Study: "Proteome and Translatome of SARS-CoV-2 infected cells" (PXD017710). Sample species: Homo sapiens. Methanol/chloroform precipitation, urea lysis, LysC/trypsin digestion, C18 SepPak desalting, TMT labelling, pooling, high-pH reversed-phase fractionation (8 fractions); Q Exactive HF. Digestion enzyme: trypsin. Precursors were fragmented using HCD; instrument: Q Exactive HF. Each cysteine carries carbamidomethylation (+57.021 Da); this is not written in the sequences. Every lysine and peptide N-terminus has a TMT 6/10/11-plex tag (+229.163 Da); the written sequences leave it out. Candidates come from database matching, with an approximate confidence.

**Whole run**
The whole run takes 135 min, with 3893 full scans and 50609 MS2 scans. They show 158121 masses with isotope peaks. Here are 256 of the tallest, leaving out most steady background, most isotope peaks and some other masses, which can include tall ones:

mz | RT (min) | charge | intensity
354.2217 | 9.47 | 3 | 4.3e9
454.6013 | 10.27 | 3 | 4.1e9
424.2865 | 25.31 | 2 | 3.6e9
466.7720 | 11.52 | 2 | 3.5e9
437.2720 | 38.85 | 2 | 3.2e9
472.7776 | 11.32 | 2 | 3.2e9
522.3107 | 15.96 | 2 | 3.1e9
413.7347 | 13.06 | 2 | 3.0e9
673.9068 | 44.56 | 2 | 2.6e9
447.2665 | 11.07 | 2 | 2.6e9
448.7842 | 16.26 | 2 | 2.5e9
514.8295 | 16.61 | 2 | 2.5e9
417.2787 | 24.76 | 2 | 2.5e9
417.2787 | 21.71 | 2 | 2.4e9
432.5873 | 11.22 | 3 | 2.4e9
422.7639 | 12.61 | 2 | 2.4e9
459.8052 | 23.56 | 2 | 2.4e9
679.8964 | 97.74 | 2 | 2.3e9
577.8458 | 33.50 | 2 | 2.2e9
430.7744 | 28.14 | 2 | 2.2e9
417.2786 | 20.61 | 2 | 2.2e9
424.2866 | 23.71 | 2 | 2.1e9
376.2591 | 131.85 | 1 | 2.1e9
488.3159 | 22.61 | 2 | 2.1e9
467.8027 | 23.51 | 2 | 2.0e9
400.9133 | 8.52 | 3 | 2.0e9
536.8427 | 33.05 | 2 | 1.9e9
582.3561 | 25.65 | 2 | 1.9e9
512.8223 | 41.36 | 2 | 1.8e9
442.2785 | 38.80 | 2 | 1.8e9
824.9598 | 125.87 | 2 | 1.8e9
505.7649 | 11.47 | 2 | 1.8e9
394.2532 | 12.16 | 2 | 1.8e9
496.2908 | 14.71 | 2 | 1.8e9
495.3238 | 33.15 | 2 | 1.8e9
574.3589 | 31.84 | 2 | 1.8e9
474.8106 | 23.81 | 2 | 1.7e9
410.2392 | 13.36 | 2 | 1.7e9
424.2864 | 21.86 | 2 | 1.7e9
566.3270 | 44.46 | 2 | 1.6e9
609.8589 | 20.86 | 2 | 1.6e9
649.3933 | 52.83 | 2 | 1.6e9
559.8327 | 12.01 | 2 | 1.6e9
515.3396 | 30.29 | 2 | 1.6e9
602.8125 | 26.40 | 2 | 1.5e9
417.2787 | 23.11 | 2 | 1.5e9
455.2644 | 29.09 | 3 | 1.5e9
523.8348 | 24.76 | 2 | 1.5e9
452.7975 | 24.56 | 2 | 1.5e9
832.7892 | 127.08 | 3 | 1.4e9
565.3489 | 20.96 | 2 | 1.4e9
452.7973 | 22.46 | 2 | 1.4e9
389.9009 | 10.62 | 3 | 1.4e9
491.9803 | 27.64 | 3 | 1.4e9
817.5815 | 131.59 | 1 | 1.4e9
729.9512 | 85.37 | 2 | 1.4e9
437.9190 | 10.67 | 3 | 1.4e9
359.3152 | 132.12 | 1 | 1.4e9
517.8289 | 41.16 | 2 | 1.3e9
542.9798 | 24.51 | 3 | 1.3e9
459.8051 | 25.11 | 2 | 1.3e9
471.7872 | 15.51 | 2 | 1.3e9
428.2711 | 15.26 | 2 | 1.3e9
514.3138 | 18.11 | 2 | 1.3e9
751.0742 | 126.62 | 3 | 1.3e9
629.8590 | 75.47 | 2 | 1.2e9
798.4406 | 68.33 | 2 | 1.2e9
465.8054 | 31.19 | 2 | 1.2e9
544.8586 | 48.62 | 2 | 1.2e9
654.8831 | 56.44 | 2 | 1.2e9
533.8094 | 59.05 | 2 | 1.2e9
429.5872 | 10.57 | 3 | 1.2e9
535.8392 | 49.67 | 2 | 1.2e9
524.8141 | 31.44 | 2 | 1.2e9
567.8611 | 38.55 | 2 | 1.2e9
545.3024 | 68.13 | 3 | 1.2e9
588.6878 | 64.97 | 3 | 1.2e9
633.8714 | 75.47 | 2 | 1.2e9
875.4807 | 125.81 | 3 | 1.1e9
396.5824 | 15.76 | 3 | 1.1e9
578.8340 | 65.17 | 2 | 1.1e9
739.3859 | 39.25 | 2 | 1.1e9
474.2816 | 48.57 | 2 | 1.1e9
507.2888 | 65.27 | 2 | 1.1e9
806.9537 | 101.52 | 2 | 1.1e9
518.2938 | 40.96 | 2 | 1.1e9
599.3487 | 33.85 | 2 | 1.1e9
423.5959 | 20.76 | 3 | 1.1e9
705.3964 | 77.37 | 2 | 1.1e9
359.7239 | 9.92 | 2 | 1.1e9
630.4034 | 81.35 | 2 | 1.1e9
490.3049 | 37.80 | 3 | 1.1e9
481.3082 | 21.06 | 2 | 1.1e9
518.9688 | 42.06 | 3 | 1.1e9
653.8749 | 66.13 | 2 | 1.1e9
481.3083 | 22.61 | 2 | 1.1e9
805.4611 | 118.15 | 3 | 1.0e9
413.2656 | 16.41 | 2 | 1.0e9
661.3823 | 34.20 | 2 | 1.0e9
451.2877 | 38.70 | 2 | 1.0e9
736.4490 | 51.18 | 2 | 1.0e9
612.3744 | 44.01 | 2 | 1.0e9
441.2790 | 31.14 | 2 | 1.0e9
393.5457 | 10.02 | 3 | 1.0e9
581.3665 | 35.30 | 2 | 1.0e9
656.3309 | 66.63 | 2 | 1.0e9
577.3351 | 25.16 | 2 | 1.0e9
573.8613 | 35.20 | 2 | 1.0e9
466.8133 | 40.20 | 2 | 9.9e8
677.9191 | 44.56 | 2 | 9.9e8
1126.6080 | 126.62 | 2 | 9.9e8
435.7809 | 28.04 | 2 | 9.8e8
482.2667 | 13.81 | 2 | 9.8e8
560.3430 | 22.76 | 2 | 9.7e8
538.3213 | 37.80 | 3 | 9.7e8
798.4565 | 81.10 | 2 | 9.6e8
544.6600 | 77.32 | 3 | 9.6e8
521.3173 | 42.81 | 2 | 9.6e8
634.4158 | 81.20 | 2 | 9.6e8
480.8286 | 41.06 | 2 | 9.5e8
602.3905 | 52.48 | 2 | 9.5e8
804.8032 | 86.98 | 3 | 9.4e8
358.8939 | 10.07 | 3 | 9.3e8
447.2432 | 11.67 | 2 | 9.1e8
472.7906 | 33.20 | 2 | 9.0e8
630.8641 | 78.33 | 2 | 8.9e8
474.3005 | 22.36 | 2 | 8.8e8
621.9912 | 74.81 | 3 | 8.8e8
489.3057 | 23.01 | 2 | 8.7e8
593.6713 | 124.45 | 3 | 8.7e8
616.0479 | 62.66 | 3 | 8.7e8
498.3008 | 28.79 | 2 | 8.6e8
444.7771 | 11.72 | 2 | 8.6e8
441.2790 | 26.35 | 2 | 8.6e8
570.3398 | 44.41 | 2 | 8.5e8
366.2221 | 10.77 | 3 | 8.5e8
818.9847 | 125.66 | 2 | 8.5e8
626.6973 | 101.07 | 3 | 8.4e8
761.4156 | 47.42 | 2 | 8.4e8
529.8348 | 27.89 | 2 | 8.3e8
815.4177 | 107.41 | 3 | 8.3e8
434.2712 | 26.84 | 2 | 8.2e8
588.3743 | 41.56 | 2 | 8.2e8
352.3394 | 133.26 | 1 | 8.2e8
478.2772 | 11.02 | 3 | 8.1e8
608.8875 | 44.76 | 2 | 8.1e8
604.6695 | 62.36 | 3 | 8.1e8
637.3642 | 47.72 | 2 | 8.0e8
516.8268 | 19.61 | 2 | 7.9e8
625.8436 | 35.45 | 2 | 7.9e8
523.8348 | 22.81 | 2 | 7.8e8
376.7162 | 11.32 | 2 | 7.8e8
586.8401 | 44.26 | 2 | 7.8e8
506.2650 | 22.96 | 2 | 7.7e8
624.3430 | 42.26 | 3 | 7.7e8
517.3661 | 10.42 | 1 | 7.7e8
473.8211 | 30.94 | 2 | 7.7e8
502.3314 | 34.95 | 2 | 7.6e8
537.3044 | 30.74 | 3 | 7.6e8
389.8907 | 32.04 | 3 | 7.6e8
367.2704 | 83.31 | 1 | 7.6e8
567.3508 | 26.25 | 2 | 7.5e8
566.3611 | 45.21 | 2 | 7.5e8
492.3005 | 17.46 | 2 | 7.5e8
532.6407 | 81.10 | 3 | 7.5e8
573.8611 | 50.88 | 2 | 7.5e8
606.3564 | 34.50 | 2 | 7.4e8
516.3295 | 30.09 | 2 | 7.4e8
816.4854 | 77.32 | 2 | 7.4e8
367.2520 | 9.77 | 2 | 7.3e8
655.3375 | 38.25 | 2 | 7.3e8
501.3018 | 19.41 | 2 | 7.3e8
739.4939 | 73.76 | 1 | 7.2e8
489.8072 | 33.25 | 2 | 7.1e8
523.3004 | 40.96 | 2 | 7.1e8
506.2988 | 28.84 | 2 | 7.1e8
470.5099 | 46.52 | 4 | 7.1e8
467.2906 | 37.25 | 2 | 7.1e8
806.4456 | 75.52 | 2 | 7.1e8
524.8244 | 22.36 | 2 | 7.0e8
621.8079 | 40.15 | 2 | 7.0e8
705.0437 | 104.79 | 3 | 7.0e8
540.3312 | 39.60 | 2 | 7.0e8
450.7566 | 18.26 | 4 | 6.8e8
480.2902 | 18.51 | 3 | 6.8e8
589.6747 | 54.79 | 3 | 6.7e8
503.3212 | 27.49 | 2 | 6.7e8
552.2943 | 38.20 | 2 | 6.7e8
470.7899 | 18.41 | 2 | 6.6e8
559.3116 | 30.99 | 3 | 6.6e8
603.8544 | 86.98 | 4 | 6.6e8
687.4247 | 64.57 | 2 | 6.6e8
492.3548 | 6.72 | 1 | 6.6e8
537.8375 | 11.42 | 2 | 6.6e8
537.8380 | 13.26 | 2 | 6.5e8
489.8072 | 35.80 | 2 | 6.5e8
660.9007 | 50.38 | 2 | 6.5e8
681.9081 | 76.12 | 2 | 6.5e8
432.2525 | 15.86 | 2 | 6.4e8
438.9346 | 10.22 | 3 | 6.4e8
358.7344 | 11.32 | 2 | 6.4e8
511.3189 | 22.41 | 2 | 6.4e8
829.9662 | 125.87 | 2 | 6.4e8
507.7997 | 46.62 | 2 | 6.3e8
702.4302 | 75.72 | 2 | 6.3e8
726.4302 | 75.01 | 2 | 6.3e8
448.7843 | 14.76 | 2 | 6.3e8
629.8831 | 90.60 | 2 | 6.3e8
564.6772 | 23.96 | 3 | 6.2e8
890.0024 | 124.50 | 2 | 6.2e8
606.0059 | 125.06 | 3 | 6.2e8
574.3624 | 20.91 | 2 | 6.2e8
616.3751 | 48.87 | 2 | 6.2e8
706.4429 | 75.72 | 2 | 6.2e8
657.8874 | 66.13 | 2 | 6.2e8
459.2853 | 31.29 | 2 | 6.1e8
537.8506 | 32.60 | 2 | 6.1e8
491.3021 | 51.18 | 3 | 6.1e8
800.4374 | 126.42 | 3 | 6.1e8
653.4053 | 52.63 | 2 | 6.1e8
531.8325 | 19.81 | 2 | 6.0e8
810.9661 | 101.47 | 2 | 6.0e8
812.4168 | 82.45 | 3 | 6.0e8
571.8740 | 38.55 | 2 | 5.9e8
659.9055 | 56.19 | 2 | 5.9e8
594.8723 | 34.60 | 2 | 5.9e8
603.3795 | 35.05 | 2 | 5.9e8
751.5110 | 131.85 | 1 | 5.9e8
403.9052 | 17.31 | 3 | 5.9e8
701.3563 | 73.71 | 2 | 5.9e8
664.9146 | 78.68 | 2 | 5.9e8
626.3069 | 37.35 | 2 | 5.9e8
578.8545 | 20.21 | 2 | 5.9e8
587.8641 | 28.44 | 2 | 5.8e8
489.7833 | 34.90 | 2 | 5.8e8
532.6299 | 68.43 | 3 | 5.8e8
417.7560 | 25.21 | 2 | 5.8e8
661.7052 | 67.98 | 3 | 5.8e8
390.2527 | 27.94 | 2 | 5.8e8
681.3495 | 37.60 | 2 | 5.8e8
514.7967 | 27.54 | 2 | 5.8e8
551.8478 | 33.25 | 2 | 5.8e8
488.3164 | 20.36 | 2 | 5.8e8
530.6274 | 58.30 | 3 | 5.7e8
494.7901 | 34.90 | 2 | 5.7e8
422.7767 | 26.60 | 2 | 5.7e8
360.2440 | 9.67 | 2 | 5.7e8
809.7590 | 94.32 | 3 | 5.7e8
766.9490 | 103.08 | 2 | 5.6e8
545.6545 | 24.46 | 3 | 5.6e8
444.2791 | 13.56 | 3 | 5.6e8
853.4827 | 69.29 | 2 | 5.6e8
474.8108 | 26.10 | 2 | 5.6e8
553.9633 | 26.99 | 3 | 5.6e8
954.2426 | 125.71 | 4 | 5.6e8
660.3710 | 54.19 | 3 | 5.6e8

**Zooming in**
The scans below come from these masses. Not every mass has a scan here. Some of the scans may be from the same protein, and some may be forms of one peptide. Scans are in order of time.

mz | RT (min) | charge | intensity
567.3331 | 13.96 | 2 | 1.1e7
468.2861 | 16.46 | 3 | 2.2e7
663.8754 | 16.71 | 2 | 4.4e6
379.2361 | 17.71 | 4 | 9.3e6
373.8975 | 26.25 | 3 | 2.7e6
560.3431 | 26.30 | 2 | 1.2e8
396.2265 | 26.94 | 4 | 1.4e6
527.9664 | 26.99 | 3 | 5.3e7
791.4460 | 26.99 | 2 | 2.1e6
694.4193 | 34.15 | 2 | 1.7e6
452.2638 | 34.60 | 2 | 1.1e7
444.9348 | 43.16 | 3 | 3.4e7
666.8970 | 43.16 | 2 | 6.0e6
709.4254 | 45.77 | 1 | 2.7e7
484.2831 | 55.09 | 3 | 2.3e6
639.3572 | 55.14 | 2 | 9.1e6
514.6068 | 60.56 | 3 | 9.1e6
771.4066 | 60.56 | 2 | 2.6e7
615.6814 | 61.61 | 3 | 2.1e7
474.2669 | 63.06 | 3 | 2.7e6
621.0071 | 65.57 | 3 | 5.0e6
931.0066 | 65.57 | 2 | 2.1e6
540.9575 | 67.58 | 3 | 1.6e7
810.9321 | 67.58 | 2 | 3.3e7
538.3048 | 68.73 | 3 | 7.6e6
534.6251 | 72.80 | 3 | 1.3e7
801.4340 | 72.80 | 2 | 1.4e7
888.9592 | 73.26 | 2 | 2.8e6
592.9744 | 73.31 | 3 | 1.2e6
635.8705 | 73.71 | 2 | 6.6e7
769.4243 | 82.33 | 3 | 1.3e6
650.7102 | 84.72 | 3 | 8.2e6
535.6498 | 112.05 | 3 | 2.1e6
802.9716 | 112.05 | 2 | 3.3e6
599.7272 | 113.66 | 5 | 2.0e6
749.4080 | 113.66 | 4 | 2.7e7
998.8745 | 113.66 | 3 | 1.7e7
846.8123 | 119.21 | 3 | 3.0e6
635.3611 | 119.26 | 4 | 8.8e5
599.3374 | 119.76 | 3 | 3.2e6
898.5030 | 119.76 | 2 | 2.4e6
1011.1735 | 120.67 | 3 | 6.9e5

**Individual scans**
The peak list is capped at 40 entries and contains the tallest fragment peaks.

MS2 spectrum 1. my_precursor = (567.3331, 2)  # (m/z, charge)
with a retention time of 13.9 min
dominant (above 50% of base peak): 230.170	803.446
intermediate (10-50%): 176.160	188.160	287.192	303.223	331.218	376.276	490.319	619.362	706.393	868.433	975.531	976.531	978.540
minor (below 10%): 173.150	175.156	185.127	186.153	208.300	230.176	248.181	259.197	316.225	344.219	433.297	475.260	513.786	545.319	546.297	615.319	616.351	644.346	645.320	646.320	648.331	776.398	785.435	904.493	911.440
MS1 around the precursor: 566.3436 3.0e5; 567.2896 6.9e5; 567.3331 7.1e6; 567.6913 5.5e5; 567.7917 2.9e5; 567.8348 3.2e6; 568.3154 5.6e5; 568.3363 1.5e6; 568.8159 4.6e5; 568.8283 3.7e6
Peak assignments: 230.170 [cleaved tag] | 303.223 [a1] | 331.218 [b1] | 376.276 [y1] | 433.297 [y2] | 490.319 [y3] | 616.351 [a4] | 619.362 [y4] | 644.346 [b4] | 706.393 [y5] | 785.435 [y6-H2O] | 803.446 [y6]
Assignment: TPSEGGK, probability 99%

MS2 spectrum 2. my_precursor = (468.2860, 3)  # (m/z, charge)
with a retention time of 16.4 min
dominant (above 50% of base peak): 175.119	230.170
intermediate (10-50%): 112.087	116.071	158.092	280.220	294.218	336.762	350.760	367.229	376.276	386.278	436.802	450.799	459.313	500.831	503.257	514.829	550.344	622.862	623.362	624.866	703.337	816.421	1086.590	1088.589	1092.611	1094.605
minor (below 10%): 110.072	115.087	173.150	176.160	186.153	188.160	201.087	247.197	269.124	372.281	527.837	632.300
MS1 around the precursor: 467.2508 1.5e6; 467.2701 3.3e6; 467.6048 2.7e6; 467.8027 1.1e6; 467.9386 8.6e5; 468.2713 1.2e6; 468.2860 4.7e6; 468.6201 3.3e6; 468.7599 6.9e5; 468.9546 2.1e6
Peak assignments: 112.087 [Imm-R-NH3] | 158.092 [y1-NH3] | 175.119 [y1] | 230.170 [cleaved tag] | 350.760 [b2^2] | 386.278 [b3^2] | 450.799 [b4^2] | 503.257 [y4] | 514.829 [b5^2] | 632.300 [y5] | 703.337 [y6]
Assignment: LKAEQEAR, probability 90%; else KLAEQEAR, probability 5%
The peaks leave doubt about the order of one residue pair.

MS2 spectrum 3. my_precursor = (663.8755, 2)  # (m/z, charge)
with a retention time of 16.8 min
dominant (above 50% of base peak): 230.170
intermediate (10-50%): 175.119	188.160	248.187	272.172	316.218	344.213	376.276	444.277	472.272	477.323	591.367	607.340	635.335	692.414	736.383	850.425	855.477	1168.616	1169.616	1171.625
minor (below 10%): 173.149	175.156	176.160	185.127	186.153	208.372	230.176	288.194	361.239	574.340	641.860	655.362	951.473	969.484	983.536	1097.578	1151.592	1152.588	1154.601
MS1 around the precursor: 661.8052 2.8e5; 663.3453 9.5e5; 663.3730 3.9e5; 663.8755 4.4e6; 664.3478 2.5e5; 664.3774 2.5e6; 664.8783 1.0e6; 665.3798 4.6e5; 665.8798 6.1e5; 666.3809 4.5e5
Peak assignments: 230.170 [cleaved tag] | 316.218 [a1] | 344.213 [b1] | 376.276 [y1] | 444.277 [a2] | 472.272 [b2] | 477.323 [y2] | 574.340 [y3-NH3] | 591.367 [y3] | 607.340 [a3] | 635.335 [b3] | 655.362 [prec-NH3^2] | 692.414 [y4] | 736.383 [b4] | 850.425 [b5] | 855.477 [y5] | 951.473 [b6] | 983.536 [y6]
Assignment: NQYTNTK, probability 99%

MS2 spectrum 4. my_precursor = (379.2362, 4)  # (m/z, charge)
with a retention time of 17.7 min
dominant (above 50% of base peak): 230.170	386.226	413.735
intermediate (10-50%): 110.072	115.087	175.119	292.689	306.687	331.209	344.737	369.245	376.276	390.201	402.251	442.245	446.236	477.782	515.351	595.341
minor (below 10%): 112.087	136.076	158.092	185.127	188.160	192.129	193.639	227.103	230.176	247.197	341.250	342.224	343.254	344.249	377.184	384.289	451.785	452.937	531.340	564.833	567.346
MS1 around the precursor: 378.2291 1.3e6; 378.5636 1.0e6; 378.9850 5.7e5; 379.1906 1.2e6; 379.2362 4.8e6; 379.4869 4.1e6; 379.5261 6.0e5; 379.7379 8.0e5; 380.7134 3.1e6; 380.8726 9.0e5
Peak assignments: 112.087 [Imm-R-NH3] | 193.639 [b1^2] | 230.170 [cleaved tag] | 306.687 [b3^2] | 344.737 [y4^2] | 376.276 [y1] | 402.251 [y5^2] | 413.735 [b5^2] | 442.245 [b6^2] | 451.785 [y6^2] | 515.351 [y2-NH3] | 564.833 [y8^2] | 595.341 [b3-NH3]
Assignment: RPEVDGVRK, probability 99%

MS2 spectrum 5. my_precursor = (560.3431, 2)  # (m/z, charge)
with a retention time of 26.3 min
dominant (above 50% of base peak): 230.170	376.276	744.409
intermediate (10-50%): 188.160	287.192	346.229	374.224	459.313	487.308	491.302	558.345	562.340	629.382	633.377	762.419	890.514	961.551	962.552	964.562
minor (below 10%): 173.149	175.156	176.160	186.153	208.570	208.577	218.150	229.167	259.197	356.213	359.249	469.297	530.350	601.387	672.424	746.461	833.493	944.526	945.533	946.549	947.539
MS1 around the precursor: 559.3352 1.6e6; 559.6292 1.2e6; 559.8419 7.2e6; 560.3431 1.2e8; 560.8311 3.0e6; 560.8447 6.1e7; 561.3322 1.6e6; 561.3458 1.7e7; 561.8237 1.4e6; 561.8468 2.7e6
Peak assignments: 230.170 [cleaved tag] | 259.197 [a1] | 287.192 [b1] | 346.229 [a2] | 356.213 [b2-H2O] | 359.249 [y1-NH3] | 374.224 [b2] | 376.276 [y1] | 459.313 [a3] | 469.297 [b3-H2O] | 487.308 [b3] | 491.302 [y2] | 530.350 [a4] | 558.345 [b4] | 562.340 [y3] | 601.387 [a5] | 629.382 [b5] | 633.377 [y4] | 744.409 [b6] | 746.461 [y5] | 833.493 [y6]
Assignment: GSLAADK, probability 99%

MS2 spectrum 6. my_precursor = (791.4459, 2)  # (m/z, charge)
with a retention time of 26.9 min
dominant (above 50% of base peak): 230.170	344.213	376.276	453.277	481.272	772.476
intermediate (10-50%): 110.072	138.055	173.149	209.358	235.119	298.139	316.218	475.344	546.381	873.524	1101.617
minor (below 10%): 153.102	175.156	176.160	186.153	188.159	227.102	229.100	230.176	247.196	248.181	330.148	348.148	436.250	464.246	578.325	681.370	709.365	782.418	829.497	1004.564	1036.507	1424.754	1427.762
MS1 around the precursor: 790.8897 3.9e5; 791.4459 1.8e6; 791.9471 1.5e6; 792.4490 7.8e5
Peak assignments: 110.072 [Imm-H] | 227.102 [int(PE)] | 229.100 [int(PM)] | 230.170 [cleaved tag] | 235.119 [int(HP)] | 298.139 [int(PEA)] | 316.218 [a1] | 330.148 [int(PMT)] | 344.213 [b1] | 376.276 [y1] | 453.277 [a2] | 464.246 [b2-NH3] | 475.344 [y2] | 481.272 [b2] | 546.381 [y3] | 578.325 [b3] | 681.370 [a4] | 709.365 [b4] | 772.476 [y5] | 873.524 [y6] | 1004.564 [y7] | 1036.507 [b7] | 1101.617 [y8]
Assignment: NHPMTPEAVK, probability 99%

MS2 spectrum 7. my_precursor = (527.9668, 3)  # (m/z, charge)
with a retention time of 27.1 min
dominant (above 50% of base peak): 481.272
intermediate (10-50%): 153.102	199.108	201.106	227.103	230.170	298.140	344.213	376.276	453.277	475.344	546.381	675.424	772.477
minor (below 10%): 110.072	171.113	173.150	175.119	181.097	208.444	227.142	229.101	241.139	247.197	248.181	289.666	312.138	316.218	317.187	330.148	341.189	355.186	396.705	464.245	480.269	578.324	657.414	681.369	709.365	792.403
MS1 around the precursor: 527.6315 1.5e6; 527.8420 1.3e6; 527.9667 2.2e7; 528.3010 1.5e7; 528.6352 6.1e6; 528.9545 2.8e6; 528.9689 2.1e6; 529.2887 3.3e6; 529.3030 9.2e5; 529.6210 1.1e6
Same neutral mass as scan 6, at another charge and at about the same time. Recurring here: that scan's b1, b2, b3, b4, y1, y2, y3 and y5.
Peak assignments: 110.072 [Imm-H] | 171.113 [int(AV)] | 181.097 [int(TP-H2O)] | 199.108 [int(TP)] | 201.106 [int(PM-CO)] | 227.103 [int(PE)] | 229.101 [int(PM)] | 230.170 [cleaved tag] | 241.139 [b2^2] | 289.666 [b3^2] | 298.140 [int(PEA)] | 312.138 [int(PMT-H2O)] | 316.218 [a1] | 330.148 [int(PMT)] | 344.213 [b1] | 355.186 [b4^2] | 376.276 [y1] | 396.705 [b5-H2O^2] | 453.277 [a2] | 464.245 [b2-NH3] | 475.344 [y2] | 481.272 [b2] | 546.381 [y3] | 578.324 [b3] | 657.414 [y4-H2O] | 675.424 [y4] | 681.369 [a4] | 709.365 [b4] | 772.477 [y5] | 792.403 [b5-H2O]
Assignment: NHPMTPEAVK, probability 99%

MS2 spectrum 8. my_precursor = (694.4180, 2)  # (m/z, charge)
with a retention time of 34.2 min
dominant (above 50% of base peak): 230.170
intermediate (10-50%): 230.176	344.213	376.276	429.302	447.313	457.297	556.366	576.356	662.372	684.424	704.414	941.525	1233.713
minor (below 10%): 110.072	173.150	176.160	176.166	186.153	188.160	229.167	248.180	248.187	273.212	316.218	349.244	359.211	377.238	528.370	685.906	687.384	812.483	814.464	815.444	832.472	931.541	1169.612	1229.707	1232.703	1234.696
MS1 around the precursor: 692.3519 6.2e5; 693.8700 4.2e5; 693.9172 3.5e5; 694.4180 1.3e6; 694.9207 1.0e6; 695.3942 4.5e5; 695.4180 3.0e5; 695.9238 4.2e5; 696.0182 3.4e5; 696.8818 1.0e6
Peak assignments: 230.170 [cleaved tag] | 316.218 [a1] | 344.213 [b1] | 376.276 [y1] | 429.302 [a2] | 447.313 [y2] | 457.297 [b2] | 528.370 [a3] | 556.366 [b3] | 576.356 [y3] | 684.424 [b4] | 685.906 [prec-NH3^2] | 687.384 [y4-NH3] | 704.414 [y4] | 812.483 [b5] | 814.464 [y5-H2O] | 815.444 [y5-NH3] | 832.472 [y5] | 931.541 [y6] | 941.525 [b6]
Assignment: NLVQQEAK, probability 99%

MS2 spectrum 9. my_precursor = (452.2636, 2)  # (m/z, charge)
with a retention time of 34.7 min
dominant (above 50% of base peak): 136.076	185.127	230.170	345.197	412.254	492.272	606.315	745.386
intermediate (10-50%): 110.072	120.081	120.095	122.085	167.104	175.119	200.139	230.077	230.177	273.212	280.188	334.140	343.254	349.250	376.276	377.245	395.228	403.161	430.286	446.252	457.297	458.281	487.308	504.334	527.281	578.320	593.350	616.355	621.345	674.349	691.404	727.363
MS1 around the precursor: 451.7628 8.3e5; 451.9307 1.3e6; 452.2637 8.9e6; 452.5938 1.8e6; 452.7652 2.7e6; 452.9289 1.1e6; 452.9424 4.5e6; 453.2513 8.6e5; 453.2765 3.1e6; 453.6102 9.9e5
Peak assignments: nothing assigned
Assignment: unknown

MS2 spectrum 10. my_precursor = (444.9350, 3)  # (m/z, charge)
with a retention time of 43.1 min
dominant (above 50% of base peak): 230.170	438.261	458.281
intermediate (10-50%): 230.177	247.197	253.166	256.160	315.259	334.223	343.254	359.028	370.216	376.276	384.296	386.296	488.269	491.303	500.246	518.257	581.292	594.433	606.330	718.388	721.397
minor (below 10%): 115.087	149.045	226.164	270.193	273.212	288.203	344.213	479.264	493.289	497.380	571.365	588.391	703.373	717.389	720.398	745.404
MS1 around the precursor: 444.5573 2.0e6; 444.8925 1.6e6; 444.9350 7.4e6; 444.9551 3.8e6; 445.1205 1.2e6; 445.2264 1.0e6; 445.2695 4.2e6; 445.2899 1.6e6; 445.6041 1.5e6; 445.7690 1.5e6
Peak assignments: 230.170 [cleaved tag] | 315.259 [a1] | 343.254 [b1] | 376.276 [y1] | 438.261 [y5^2] | 458.281 [b2] | 479.264 [b6^2] | 491.303 [y2] | 500.246 [int(DLRD)] | 571.365 [b3] | 606.330 [y3] | 745.404 [y4-NH3]
Assignment: LDLRDDK, probability 99%

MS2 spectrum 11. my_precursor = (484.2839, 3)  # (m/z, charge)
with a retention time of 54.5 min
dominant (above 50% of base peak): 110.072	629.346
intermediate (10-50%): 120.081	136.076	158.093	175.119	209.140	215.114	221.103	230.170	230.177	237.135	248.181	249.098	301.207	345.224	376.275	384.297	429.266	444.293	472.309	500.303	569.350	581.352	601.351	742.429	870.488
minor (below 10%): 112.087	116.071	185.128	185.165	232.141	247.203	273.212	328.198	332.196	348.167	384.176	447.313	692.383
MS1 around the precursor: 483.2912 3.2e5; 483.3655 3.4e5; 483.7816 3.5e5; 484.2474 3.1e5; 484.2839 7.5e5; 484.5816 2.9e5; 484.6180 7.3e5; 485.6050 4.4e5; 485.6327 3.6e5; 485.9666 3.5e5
Peak assignments: 110.072 [Imm-H] | 112.087 [Imm-R-NH3] | 158.093 [y1-NH3] | 175.119 [y1] | 209.140 [int(HV-CO)] | 215.114 [y2-NH3] | 230.170 [cleaved tag] | 232.141 [y2] | 237.135 [int(HV)] | 273.212 [a1] | 301.207 [b1] | 328.198 [y3-NH3] | 345.224 [y3] | 429.266 [b2] | 444.293 [y4] | 472.309 [a3] | 500.303 [b3] | 581.352 [y5] | 601.351 [b9-H2O^2] | 629.346 [b4] | 692.383 [y6-NH3] | 742.429 [b5] | 870.488 [b6]
Assignment: AQAELQHVLGR, probability 99%

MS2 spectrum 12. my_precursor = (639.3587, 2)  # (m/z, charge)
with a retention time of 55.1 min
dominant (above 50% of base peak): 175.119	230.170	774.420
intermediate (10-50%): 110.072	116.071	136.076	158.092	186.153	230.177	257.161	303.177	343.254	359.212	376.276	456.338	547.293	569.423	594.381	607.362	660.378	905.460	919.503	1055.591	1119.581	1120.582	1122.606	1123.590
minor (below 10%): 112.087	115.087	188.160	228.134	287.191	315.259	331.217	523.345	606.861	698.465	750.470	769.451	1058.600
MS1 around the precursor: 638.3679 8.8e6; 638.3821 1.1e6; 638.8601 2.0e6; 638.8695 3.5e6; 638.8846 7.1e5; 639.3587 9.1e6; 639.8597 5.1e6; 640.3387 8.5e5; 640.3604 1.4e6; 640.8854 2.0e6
Peak assignments: 112.087 [Imm-R-NH3] | 158.092 [y1-NH3] | 175.119 [y1] | 230.170 [cleaved tag] | 257.161 [y2-NH3] | 331.217 [a1] | 359.212 [b1] | 547.293 [b3] | 660.378 [b4] | 774.420 [b5] | 905.460 [b6] | 919.503 [y8]
Assignment: ESTLNMVVR, probability 99%

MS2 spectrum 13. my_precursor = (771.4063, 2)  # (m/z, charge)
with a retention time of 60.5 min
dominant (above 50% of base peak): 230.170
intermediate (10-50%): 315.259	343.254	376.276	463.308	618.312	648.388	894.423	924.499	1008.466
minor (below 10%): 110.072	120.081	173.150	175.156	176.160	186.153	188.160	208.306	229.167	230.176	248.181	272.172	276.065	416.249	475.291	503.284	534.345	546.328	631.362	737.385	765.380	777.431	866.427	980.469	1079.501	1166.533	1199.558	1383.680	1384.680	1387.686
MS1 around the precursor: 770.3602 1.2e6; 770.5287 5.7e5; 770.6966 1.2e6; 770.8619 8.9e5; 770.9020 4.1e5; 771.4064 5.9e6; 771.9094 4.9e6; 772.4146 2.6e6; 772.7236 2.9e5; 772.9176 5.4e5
Peak assignments: 120.081 [Imm-F] | 230.170 [cleaved tag] | 276.065 [int(CD)] | 315.259 [a1] | 343.254 [b1] | 376.276 [y1] | 463.308 [y2] | 475.291 [a2] | 503.284 [b2] | 534.345 [y3] | 618.312 [b3] | 631.362 [y4-NH3] | 648.388 [y4] | 737.385 [a4] | 765.380 [b4] | 777.431 [y5] | 866.427 [a5] | 894.423 [b5] | 924.499 [y6] | 980.469 [a6] | 1008.466 [b6] | 1079.501 [b7] | 1166.533 [b8] | 1199.558 [y8]
Assignment: ICDFENASK, probability 99%

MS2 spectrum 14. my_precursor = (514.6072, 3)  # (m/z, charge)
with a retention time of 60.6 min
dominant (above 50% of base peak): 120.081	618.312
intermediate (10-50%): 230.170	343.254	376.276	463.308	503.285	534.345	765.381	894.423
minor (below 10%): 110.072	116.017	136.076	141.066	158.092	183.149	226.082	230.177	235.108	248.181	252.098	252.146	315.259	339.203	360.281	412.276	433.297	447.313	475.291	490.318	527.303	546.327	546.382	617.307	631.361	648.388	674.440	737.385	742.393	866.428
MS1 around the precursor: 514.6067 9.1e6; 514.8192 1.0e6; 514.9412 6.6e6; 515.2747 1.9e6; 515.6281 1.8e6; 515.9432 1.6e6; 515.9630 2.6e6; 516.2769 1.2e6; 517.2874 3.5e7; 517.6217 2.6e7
Same neutral mass as scan 13, at another charge and at about the same time. The peaks in common include scan 13's b2, b3, b4, b5, y1, y2, y3 and y4.
Peak assignments: 120.081 [Imm-F] | 230.170 [cleaved tag] | 315.259 [a1] | 343.254 [b1] | 376.276 [y1] | 463.308 [y2] | 475.291 [a2] | 503.285 [b2] | 534.345 [y3] | 618.312 [b3] | 631.361 [y4-NH3] | 648.388 [y4] | 737.385 [a4] | 765.381 [b4] | 866.428 [a5] | 894.423 [b5]
Assignment: ICDFENASK, probability 99%

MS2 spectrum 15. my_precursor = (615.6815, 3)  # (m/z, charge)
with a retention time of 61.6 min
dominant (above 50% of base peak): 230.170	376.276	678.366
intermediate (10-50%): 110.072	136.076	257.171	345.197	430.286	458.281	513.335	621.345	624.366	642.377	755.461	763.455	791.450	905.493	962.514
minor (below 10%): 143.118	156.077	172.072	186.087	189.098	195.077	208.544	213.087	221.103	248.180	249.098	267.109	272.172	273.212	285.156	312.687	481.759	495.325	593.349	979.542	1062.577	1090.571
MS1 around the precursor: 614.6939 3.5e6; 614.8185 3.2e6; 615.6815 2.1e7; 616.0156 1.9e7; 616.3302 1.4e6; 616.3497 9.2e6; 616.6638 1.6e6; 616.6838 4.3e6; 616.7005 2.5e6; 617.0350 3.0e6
Peak assignments: 110.072 [Imm-H] | 136.076 [Imm-Y] | 172.072 [int(NG)] | 186.087 [int(GQ)] | 230.170 [cleaved tag] | 249.098 [int(EH-H2O)] | 257.171 [y2^2] | 267.109 [int(EH)] | 285.156 [int(GLN)] | 312.687 [y3-H2O^2] | 345.197 [b1] | 376.276 [y1] | 430.286 [a2] | 458.281 [b2] | 495.325 [y2-H2O] | 513.335 [y2] | 593.349 [a3] | 621.345 [b3] | 624.366 [y3-H2O] | 642.377 [y3] | 678.366 [b4] | 755.461 [y4] | 763.455 [a5] | 791.450 [b5] | 905.493 [b6] | 962.514 [b7] | 1062.577 [a8] | 1090.571 [b8]
Assignment: DIYGLNGQIEHK, probability 99%

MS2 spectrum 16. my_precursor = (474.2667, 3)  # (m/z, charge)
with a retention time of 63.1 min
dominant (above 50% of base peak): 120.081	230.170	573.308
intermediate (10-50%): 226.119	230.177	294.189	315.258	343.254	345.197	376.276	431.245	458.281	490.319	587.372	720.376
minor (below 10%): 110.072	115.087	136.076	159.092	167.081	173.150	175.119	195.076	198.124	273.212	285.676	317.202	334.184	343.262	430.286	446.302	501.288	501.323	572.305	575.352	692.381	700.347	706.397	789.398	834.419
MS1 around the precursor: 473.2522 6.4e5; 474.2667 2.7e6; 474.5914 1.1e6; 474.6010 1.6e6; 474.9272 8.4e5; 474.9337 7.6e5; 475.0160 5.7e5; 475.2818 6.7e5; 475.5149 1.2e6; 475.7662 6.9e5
Peak assignments: 120.081 [Imm-F] | 230.170 [cleaved tag] | 285.676 [y3-NH3^2] | 294.189 [y3^2] | 317.202 [a1] | 345.197 [b1] | 376.276 [y1] | 430.286 [a2] | 458.281 [b2] | 490.319 [y2] | 573.308 [b3] | 587.372 [y3] | 692.381 [a4] | 720.376 [b4] | 834.419 [b5]
Assignment: DLDFNPNK, probability 99%

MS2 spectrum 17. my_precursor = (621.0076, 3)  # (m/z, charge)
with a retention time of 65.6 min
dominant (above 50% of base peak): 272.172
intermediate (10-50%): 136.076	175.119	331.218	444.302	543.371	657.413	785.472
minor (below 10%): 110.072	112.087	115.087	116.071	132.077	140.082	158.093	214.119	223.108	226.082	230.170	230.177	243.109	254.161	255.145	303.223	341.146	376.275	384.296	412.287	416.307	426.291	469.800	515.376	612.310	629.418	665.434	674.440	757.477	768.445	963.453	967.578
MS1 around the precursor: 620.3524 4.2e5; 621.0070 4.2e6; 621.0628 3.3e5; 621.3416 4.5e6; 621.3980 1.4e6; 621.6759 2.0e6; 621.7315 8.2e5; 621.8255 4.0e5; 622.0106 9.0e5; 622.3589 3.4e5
Peak assignments: 112.087 [Imm-R-NH3] | 136.076 [Imm-Y] | 158.093 [y1-NH3] | 175.119 [y1] | 214.119 [int(VN)] | 230.170 [cleaved tag] | 243.109 [int(NQ)] | 254.161 [y2-H2O] | 255.145 [y2-NH3] | 272.172 [y2] | 303.223 [a1] | 331.218 [b1] | 341.146 [int(PQD)] | 416.307 [a2] | 426.291 [b2-H2O] | 444.302 [b2] | 515.376 [a3] | 543.371 [b3] | 612.310 [y5] | 629.418 [a4] | 657.413 [b4] | 757.477 [a5] | 768.445 [b5-NH3] | 785.472 [b5] | 963.453 [y8] | 967.578 [b7-H2O]
Assignment: TIVNQISYTPQDPR, probability 99%

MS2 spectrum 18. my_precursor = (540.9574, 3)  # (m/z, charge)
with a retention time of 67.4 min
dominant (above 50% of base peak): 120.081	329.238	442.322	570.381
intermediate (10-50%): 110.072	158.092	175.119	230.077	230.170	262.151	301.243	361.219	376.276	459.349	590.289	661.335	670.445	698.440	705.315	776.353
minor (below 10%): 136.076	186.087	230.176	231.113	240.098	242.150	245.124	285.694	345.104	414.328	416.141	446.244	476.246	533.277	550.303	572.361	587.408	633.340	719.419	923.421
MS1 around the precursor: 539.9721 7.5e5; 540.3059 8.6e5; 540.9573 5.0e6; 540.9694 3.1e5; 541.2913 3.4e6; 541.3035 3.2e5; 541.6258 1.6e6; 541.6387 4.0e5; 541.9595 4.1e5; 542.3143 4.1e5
Peak assignments: 120.081 [Imm-F] | 158.092 [y1-NH3] | 175.119 [y1] | 230.077 [int(DN)] | 230.170 [cleaved tag] | 242.150 [int(LQ)] | 245.124 [y2-NH3] | 262.151 [y2] | 301.243 [a1] | 329.238 [b1] | 345.104 [int(DND)] | 361.219 [y3] | 414.328 [a2] | 416.141 [int(ADND)] | 442.322 [b2] | 476.246 [y4] | 570.381 [b3] | 590.289 [y5] | 670.445 [a4] | 698.440 [b4] | 705.315 [y6] | 776.353 [y7] | 923.421 [y8]
Assignment: VLQQFADNDVSR, probability 99%

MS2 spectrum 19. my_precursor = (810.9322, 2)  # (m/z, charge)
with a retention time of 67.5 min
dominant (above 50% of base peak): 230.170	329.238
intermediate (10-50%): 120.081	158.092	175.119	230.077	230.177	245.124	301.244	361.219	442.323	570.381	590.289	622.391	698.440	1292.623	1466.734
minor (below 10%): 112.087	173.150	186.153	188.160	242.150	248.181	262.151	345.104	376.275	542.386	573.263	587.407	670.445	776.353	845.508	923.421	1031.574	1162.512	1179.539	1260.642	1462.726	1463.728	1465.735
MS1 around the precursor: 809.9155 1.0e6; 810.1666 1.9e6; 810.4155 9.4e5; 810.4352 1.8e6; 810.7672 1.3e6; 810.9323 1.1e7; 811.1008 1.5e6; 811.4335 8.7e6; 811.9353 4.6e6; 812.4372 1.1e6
The same neutral mass as scan 18, at another charge and at about the same time. Shared peaks include scan 18's b3, b4, y1, y2, y3, y5, y7 and y8.
Peak assignments: 112.087 [Imm-R-NH3] | 120.081 [Imm-F] | 158.092 [y1-NH3] | 175.119 [y1] | 230.077 [int(DN)] | 230.170 [cleaved tag] | 242.150 [int(LQ)] | 245.124 [y2-NH3] | 262.151 [y2] | 301.244 [a1] | 329.238 [b1] | 345.104 [int(DND)] | 361.219 [y3] | 442.323 [b2] | 542.386 [a3] | 570.381 [b3] | 573.263 [y5-NH3] | 590.289 [y5] | 670.445 [a4] | 698.440 [b4] | 776.353 [y7] | 845.508 [b5] | 923.421 [y8] | 1031.574 [b7] | 1162.512 [y10-NH3] | 1179.539 [y10] | 1260.642 [b9] | 1292.623 [y11]
Assignment: VLQQFADNDVSR, probability 99%

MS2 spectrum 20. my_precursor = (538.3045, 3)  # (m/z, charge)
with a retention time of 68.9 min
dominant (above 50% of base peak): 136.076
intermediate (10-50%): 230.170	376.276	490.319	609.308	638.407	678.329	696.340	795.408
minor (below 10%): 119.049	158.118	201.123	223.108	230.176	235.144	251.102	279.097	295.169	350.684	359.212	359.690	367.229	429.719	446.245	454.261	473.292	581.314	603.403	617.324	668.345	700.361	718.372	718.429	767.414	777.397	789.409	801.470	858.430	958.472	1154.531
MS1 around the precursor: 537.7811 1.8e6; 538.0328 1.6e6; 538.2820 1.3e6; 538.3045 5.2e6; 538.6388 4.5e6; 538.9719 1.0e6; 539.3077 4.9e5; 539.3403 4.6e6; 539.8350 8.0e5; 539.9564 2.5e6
Peak assignments: nothing assigned
Assignment: none found

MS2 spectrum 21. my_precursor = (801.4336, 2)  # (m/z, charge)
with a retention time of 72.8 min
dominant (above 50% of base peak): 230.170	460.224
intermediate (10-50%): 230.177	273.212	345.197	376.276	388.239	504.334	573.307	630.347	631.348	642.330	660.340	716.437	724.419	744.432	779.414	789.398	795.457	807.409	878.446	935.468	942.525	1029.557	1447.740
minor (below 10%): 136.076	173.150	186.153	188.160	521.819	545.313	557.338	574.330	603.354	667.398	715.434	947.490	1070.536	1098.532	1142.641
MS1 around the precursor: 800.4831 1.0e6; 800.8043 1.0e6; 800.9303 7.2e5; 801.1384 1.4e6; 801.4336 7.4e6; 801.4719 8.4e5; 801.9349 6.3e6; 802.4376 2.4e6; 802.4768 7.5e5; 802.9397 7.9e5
Peak assignments: 136.076 [Imm-Y] | 230.170 [cleaved tag] | 345.197 [b1] | 376.276 [y1] | 460.224 [b2] | 504.334 [y2] | 545.313 [a3] | 573.307 [b3] | 642.330 [b4-H2O] | 660.340 [b4] | 667.398 [y3] | 724.419 [y4] | 779.414 [a5] | 789.398 [b5-H2O] | 795.457 [y5] | 807.409 [b5] | 878.446 [b6] | 935.468 [b7] | 942.525 [y6] | 1029.557 [y7] | 1070.536 [a8] | 1098.532 [b8] | 1142.641 [y8]
Assignment: DDLSFAGYQK, probability 99%

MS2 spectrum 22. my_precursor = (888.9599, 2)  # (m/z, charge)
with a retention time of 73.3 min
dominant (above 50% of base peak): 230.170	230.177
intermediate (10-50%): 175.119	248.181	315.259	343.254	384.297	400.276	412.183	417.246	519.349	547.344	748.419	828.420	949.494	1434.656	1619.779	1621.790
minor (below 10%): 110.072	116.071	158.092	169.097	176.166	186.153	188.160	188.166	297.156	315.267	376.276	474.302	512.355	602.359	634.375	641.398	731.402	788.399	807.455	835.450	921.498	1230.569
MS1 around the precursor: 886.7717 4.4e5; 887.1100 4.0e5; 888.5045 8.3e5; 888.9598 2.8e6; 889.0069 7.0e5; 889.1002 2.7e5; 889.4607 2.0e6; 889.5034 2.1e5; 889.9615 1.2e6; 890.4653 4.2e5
Peak assignments: 158.092 [y1-NH3] | 169.097 [int(PA)] | 175.119 [y1] | 230.170 [cleaved tag] | 297.156 [int(PAQ)] | 315.259 [a1] | 343.254 [b1] | 400.276 [b2] | 412.183 [int(PAQD)] | 417.246 [y3] | 519.349 [a3] | 547.344 [b3] | 634.375 [b4] | 748.419 [b5] | 807.455 [a6] | 828.420 [y7] | 835.450 [b6] | 921.498 [a7] | 949.494 [b7] | 1230.569 [y11] | 1434.656 [y13]
Assignment: LGFSNSNPAQDLER, probability 99%

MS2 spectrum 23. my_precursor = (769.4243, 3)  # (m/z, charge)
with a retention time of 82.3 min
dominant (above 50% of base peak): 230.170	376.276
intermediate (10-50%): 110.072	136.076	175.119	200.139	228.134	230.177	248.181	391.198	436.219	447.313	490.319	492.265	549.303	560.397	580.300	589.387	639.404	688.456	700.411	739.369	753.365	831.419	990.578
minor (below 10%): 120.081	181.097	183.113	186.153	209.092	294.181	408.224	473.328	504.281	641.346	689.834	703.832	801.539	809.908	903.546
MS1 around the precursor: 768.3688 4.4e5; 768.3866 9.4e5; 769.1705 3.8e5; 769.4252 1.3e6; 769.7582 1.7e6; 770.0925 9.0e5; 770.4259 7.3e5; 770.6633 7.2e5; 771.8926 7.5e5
Peak assignments: 120.081 [Imm-F] | 230.170 [cleaved tag] | 376.276 [y1] | 490.319 [y2] | 492.265 [b2] | 580.300 [b8^2] | 589.387 [y3] | 688.456 [y4] | 703.832 [b10^2] | 753.365 [b11^2] | 801.539 [y5] | 809.908 [b12^2] | 831.419 [b5-NH3]
Assignment: FDAERPVDCSVIVVNK, probability 99%

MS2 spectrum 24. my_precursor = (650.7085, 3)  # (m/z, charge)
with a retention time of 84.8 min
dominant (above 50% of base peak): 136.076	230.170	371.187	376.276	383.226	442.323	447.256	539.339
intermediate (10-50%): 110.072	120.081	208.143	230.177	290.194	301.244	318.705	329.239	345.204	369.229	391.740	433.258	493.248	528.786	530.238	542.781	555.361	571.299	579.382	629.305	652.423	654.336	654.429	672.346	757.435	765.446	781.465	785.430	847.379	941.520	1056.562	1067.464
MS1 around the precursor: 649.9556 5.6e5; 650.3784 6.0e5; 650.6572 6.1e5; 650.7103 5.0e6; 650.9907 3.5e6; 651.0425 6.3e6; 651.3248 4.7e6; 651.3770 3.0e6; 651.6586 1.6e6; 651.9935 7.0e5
Peak assignments: 110.072 [Imm-H] | 136.076 [Imm-Y] | 230.170 [cleaved tag] | 290.194 [b3^2] | 301.244 [a1] | 318.705 [b4^2] | 329.239 [b1] | 376.276 [y1] | 383.226 [b5^2] | 442.323 [b2] | 447.256 [b6^2] | 528.786 [b7^2] | 539.339 [y2] | 579.382 [b3] | 652.423 [y3] | 765.446 [b5] | 781.465 [y4] | 1056.562 [b7]
Assignment: VLHGEQYLELYK, probability 99%

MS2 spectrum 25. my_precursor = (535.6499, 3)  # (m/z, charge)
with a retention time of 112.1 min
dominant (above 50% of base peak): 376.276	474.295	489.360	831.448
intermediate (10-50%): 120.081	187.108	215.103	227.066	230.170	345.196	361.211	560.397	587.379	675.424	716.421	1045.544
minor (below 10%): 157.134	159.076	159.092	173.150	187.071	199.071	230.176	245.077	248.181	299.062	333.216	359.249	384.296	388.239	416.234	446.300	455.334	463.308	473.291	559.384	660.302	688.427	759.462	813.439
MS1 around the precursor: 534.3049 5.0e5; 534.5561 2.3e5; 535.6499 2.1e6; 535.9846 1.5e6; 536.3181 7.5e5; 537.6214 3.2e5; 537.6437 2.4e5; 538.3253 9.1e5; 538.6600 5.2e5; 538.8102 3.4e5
Peak assignments: 159.076 [int(DA-CO)] | 187.071 [int(DA)] | 187.108 [int(DV-CO)] | 215.103 [int(DV)] | 227.066 [int(ED-H2O)] | 230.170 [cleaved tag] | 245.077 [int(ED)] | 333.216 [a1] | 359.249 [y1-NH3] | 361.211 [b1] | 376.276 [y1] | 446.300 [a2] | 474.295 [b2] | 489.360 [y2] | 559.384 [a3] | 560.397 [y3] | 587.379 [b3] | 675.424 [y4] | 688.427 [a4] | 716.421 [b4] | 813.439 [b5-H2O] | 831.448 [b5] | 1045.544 [b7]
Assignment: MLIEDVDALK, probability 99%

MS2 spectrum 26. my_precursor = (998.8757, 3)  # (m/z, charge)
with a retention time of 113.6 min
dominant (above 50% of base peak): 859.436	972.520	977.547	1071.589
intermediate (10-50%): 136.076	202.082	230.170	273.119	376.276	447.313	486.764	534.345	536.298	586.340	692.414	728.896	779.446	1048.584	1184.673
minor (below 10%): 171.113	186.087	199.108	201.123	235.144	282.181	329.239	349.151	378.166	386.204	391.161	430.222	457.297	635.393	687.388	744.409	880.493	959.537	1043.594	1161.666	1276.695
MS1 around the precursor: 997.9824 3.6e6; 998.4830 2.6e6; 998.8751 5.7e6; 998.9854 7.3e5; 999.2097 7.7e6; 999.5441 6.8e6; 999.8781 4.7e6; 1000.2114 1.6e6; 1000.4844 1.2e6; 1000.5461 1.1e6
Peak assignments: 136.076 [Imm-Y] | 171.113 [int(PT-CO)] | 186.087 [int(NA)] | 199.108 [int(PT)] | 201.123 [int(IS)] | 202.082 [int(SN)] | 230.170 [cleaved tag] | 273.119 [int(SNA)] | 282.181 [int(LAP)] | 329.239 [b1] | 349.151 [int(NAY)] | 376.276 [y1] | 378.166 [int(YVD)] | 386.204 [int(ISNA)] | 447.313 [y2] | 457.297 [b2] | 534.345 [y3] | 586.340 [b3] | 635.393 [y4] | 687.388 [b4] | 692.414 [y5] | 744.409 [b5] | 779.446 [y6] | 859.436 [b6] | 880.493 [y7] | 959.537 [y8-H2O] | 972.520 [b7] | 977.547 [y8] | 1043.594 [a8] | 1048.584 [y9] | 1071.589 [b8] | 1161.666 [y10] | 1184.673 [b9] | 1276.695 [y11]
Assignment: VQETGDIVISNAYVDLAPTSGTSAK, probability 99%

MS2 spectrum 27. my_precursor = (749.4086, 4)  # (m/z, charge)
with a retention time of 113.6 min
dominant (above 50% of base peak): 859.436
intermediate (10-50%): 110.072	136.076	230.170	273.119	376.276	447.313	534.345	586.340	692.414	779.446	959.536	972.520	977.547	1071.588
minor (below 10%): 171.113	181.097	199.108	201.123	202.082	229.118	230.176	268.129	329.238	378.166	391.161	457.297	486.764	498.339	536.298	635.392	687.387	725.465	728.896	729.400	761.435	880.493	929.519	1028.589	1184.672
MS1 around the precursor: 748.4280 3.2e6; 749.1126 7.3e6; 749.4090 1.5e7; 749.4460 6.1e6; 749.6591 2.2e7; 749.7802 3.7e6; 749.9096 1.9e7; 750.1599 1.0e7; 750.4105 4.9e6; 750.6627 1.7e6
The same neutral mass as scan 26, in a different charge state and at about the same time. The peaks in common include scan 26's y1, y2, y3, y4, y5, y6, y7 and y8.
Peak assignments: 136.076 [Imm-Y] | 171.113 [int(PT-CO)] | 181.097 [int(PT-H2O)] | 199.108 [int(PT)] | 201.123 [int(IS)] | 202.082 [int(SN)] | 229.118 [int(DI)] | 230.170 [cleaved tag] | 273.119 [int(SNA)] | 329.238 [b1] | 376.276 [y1] | 378.166 [int(YVD)] | 447.313 [y2] | 457.297 [b2] | 534.345 [y3] | 586.340 [b3] | 635.392 [y4] | 687.387 [b4] | 692.414 [y5] | 761.435 [y6-H2O] | 779.446 [y6] | 859.436 [b6] | 880.493 [y7] | 959.536 [y8-H2O] | 972.520 [b7] | 977.547 [y8] | 1071.588 [b8] | 1184.672 [b9]
Assignment: VQETGDIVISNAYVDLAPTSGTSAK, probability 99%

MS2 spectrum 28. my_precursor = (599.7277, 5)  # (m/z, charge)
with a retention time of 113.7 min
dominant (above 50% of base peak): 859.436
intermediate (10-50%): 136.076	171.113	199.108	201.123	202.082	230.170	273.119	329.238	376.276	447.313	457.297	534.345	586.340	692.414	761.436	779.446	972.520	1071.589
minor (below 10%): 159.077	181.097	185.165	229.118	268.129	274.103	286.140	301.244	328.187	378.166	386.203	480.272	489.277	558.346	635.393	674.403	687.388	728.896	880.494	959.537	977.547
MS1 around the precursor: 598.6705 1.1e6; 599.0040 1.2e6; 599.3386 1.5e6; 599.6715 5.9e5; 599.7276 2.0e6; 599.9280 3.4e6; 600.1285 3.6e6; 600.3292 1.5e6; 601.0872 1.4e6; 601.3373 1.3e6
The same neutral mass as scan 26, in a different charge state and at about the same time. Recurring here: scan 26's y1, y2, y3, y4, y5, y6, y7 and y8.
Peak assignments: 136.076 [Imm-Y] | 159.077 [int(TG)] | 171.113 [int(PT-CO)] | 181.097 [int(PT-H2O)] | 199.108 [int(PT)] | 201.123 [int(IS)] | 202.082 [int(SN)] | 229.118 [int(DI)] | 230.170 [cleaved tag] | 273.119 [int(SNA)] | 274.103 [int(TGD)] | 286.140 [int(GDI)] | 301.244 [a1] | 328.187 [int(DIV)] | 329.238 [b1] | 376.276 [y1] | 378.166 [int(YVD)] | 386.203 [int(ISNA)] | 447.313 [y2] | 457.297 [b2] | 480.272 [y8-H2O^2] | 489.277 [y8^2] | 534.345 [y3] | 558.346 [a3] | 586.340 [b3] | 635.393 [y4] | 674.403 [y5-H2O] | 687.388 [b4] | 692.414 [y5] | 761.436 [y6-H2O] | 779.446 [y6] | 859.436 [b6] | 880.494 [y7] | 959.537 [y8-H2O] | 972.520 [b7] | 977.547 [y8] | 1071.589 [b8]
Assignment: VQETGDIVISNAYVDLAPTSGTSAK, probability 99%

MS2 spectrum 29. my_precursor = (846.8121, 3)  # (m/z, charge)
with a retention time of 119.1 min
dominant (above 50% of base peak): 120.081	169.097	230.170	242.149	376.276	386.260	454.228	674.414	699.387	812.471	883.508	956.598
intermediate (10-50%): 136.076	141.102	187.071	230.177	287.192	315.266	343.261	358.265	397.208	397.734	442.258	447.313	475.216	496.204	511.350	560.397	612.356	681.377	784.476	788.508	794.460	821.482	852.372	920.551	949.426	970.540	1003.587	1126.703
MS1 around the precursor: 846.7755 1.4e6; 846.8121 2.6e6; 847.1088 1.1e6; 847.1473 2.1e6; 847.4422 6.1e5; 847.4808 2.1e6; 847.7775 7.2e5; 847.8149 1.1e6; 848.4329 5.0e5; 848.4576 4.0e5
Peak assignments: 141.102 [int(PA-CO)] | 169.097 [int(PA)] | 187.071 [int(GE)] | 230.170 [cleaved tag] | 242.149 [int(AGL)] | 287.192 [b1] | 358.265 [a2] | 376.276 [y1] | 386.260 [b2] | 397.208 [int(PALD)] | 447.313 [y2] | 560.397 [y3] | 612.356 [b4] | 681.377 [b5-H2O] | 699.387 [b5] | 784.476 [a6] | 788.508 [y5] | 794.460 [b6-H2O] | 812.471 [b6] | 883.508 [b7] | 956.598 [y7] | 970.540 [b8] | 1126.703 [y9]
Assignment: GVPESLASGEGAGAGLPALDLAK, probability 99%

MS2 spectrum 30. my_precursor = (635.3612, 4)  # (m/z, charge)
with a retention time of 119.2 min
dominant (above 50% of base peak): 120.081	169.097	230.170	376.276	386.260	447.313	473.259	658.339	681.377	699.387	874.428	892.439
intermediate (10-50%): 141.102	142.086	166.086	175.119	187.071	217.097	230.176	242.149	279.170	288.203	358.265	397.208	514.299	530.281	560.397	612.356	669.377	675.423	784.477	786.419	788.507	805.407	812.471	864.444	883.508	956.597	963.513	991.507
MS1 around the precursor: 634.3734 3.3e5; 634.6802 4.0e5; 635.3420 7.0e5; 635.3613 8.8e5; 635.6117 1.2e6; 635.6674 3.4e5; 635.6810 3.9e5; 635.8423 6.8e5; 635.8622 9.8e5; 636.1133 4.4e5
The same neutral mass as scan 29, at another charge and at about the same time. Shared peaks include that scan's b5, b6, b7, y1, y2, y3, y5 and y7.
Peak assignments: 230.170 [cleaved tag] | 242.149 [int(AGL)] | 358.265 [a2] | 376.276 [y1] | 386.260 [b2] | 397.208 [int(PALD)] | 447.313 [y2] | 560.397 [y3] | 612.356 [b4] | 675.423 [y4] | 681.377 [b5-H2O] | 699.387 [b5] | 784.477 [a6] | 788.507 [y5] | 812.471 [b6] | 883.508 [b7] | 956.597 [y7]
Assignment: GVPESLASGEGAGAGLPALDLAK, probability 99%

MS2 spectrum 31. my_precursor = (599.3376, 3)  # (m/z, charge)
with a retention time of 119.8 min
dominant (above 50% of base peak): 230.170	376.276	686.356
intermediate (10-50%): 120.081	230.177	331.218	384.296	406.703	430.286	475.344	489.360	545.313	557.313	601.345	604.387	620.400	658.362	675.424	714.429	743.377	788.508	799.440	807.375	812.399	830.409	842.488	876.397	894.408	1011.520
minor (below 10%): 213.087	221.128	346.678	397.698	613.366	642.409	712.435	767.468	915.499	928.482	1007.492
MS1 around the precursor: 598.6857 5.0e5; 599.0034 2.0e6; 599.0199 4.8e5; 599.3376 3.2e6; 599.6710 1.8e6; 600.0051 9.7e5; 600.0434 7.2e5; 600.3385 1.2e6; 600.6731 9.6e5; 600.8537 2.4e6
Peak assignments: 120.081 [Imm-F] | 230.170 [cleaved tag] | 331.218 [b1] | 376.276 [y1] | 489.360 [y2] | 557.313 [b3] | 620.400 [y3] | 658.362 [a4] | 686.356 [b4] | 767.468 [y4] | 799.440 [b5] | 928.482 [b6] | 1011.520 [b7-H2O]
Assignment: TPEELETFMLK, probability 99%
Likely interfering peptide: SLDM[Oxidation]DSIIAEVK, 3+, precursor 599.00. Ions: 430.286 [b2] | 475.344 [y2] | 545.313 [b3] | 604.387 [y3] | 675.424 [y4] | 788.508 [y5] | 807.375 [b5] | 894.408 [b6] | 1007.492 [b7]

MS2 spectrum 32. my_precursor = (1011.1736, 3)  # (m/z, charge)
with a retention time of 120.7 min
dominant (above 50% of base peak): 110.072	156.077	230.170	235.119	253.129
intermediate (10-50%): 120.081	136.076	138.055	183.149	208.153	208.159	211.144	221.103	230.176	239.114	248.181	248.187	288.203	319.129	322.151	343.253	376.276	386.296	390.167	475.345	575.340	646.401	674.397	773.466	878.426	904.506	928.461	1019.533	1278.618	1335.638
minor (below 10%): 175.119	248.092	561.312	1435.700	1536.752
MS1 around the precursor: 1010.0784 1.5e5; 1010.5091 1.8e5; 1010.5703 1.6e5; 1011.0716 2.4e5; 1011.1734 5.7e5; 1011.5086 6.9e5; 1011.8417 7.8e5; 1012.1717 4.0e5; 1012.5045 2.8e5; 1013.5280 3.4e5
Peak assignments: nothing assigned
Assignment: no confident match

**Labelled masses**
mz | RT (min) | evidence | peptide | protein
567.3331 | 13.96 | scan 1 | TPSEGGK | HSD17B4
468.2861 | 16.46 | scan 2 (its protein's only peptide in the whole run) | LKAEQEAR | MACO1 (rests on one peptide)
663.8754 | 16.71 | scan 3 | NQYTNTK | RBM27
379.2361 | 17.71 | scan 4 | RPEVDGVRK | DDAH2
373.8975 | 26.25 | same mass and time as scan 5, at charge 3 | GSLAADK | HSD17B4
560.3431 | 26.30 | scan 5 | GSLAADK | HSD17B4
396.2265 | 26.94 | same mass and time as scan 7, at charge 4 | NHPMTPEAVK | HSD17B4
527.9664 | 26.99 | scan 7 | NHPMTPEAVK | HSD17B4
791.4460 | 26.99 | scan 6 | NHPMTPEAVK | HSD17B4
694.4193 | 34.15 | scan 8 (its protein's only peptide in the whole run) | NLVQQEAK | ZFC3H1 (rests on one peptide)
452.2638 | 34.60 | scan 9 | not assigned | -
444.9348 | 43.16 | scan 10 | LDLRDDK | RAC1 (or a close relative)
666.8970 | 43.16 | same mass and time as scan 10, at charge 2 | LDLRDDK | RAC1 (or a close relative)
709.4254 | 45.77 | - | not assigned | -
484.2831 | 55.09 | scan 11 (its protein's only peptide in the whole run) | AQAELQHVLGR | SMPD2 (rests on one peptide)
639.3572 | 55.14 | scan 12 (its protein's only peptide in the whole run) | ESTLNMVVR | HTRA1 (rests on one peptide)
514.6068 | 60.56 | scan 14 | ICDFENASK | HSD17B4
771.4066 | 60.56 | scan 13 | ICDFENASK | HSD17B4
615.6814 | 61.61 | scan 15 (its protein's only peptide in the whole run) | DIYGLNGQIEHK | LDAH (rests on one peptide)
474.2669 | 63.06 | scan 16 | DLDFNPNK | EIPR1
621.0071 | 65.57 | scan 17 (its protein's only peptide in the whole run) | TIVNQISYTPQDPR | NADSYN1 (rests on one peptide)
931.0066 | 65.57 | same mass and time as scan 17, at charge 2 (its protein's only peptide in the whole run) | TIVNQISYTPQDPR | NADSYN1 (rests on one peptide)
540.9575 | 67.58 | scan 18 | VLQQFADNDVSR | HSD17B4
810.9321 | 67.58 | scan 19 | VLQQFADNDVSR | HSD17B4
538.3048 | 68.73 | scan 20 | not assigned | -
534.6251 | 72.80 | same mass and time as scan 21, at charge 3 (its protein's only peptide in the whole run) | DDLSFAGYQK | TWF2 (rests on one peptide)
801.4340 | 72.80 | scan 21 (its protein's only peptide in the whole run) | DDLSFAGYQK | TWF2 (rests on one peptide)
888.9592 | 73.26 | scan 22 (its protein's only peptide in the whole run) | LGFSNSNPAQDLER | ELMO3 (rests on one peptide)
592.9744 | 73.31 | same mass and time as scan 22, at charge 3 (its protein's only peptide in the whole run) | LGFSNSNPAQDLER | ELMO3 (rests on one peptide)
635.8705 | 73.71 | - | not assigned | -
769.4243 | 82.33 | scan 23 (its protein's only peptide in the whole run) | FDAERPVDCSVIVVNK | NCOA5 (rests on one peptide)
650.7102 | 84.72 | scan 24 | VLHGEQYLELYK | HSD17B4
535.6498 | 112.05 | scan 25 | MLIEDVDALK | RBM27
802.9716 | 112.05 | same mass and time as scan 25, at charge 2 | MLIEDVDALK | RBM27
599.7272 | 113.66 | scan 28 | VQETGDIVISNAYVDLAPTSGTSAK | HSD17B4
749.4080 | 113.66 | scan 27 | VQETGDIVISNAYVDLAPTSGTSAK | HSD17B4
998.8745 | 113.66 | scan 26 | VQETGDIVISNAYVDLAPTSGTSAK | HSD17B4
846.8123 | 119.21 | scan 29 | GVPESLASGEGAGAGLPALDLAK | DDAH2
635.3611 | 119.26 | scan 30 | GVPESLASGEGAGAGLPALDLAK | DDAH2
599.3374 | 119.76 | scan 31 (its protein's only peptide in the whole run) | TPEELETFMLK | SLC30A9 (rests on one peptide)
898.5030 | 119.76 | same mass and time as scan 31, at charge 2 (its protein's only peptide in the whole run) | TPEELETFMLK | SLC30A9 (rests on one peptide)
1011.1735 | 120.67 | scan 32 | not assigned | -

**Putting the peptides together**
- Scans 1, 5, 6, 7, 13, 14, 18, 19, 24, 26, 27 and 28: 7 peptides of Peroxisomal multifunctional enzyme type 2 (HSD17B4, P51659). These scans cover residues 51-57, 261-270, 276-284, 404-415, 544-555 and 590-621 of its 736 residues.
- Scans 3 and 25: 2 peptides of RNA-binding protein 27 (RBM27, Q9P2N5). These scans cover residues 1-10 and 595-601 of its 1060 residues.
- Scans 4, 29 and 30: 2 peptides of Putative hydrolase DDAH2 (DDAH2, O95865). These scans cover residues 18-40 and 97-105 of its 285 residues.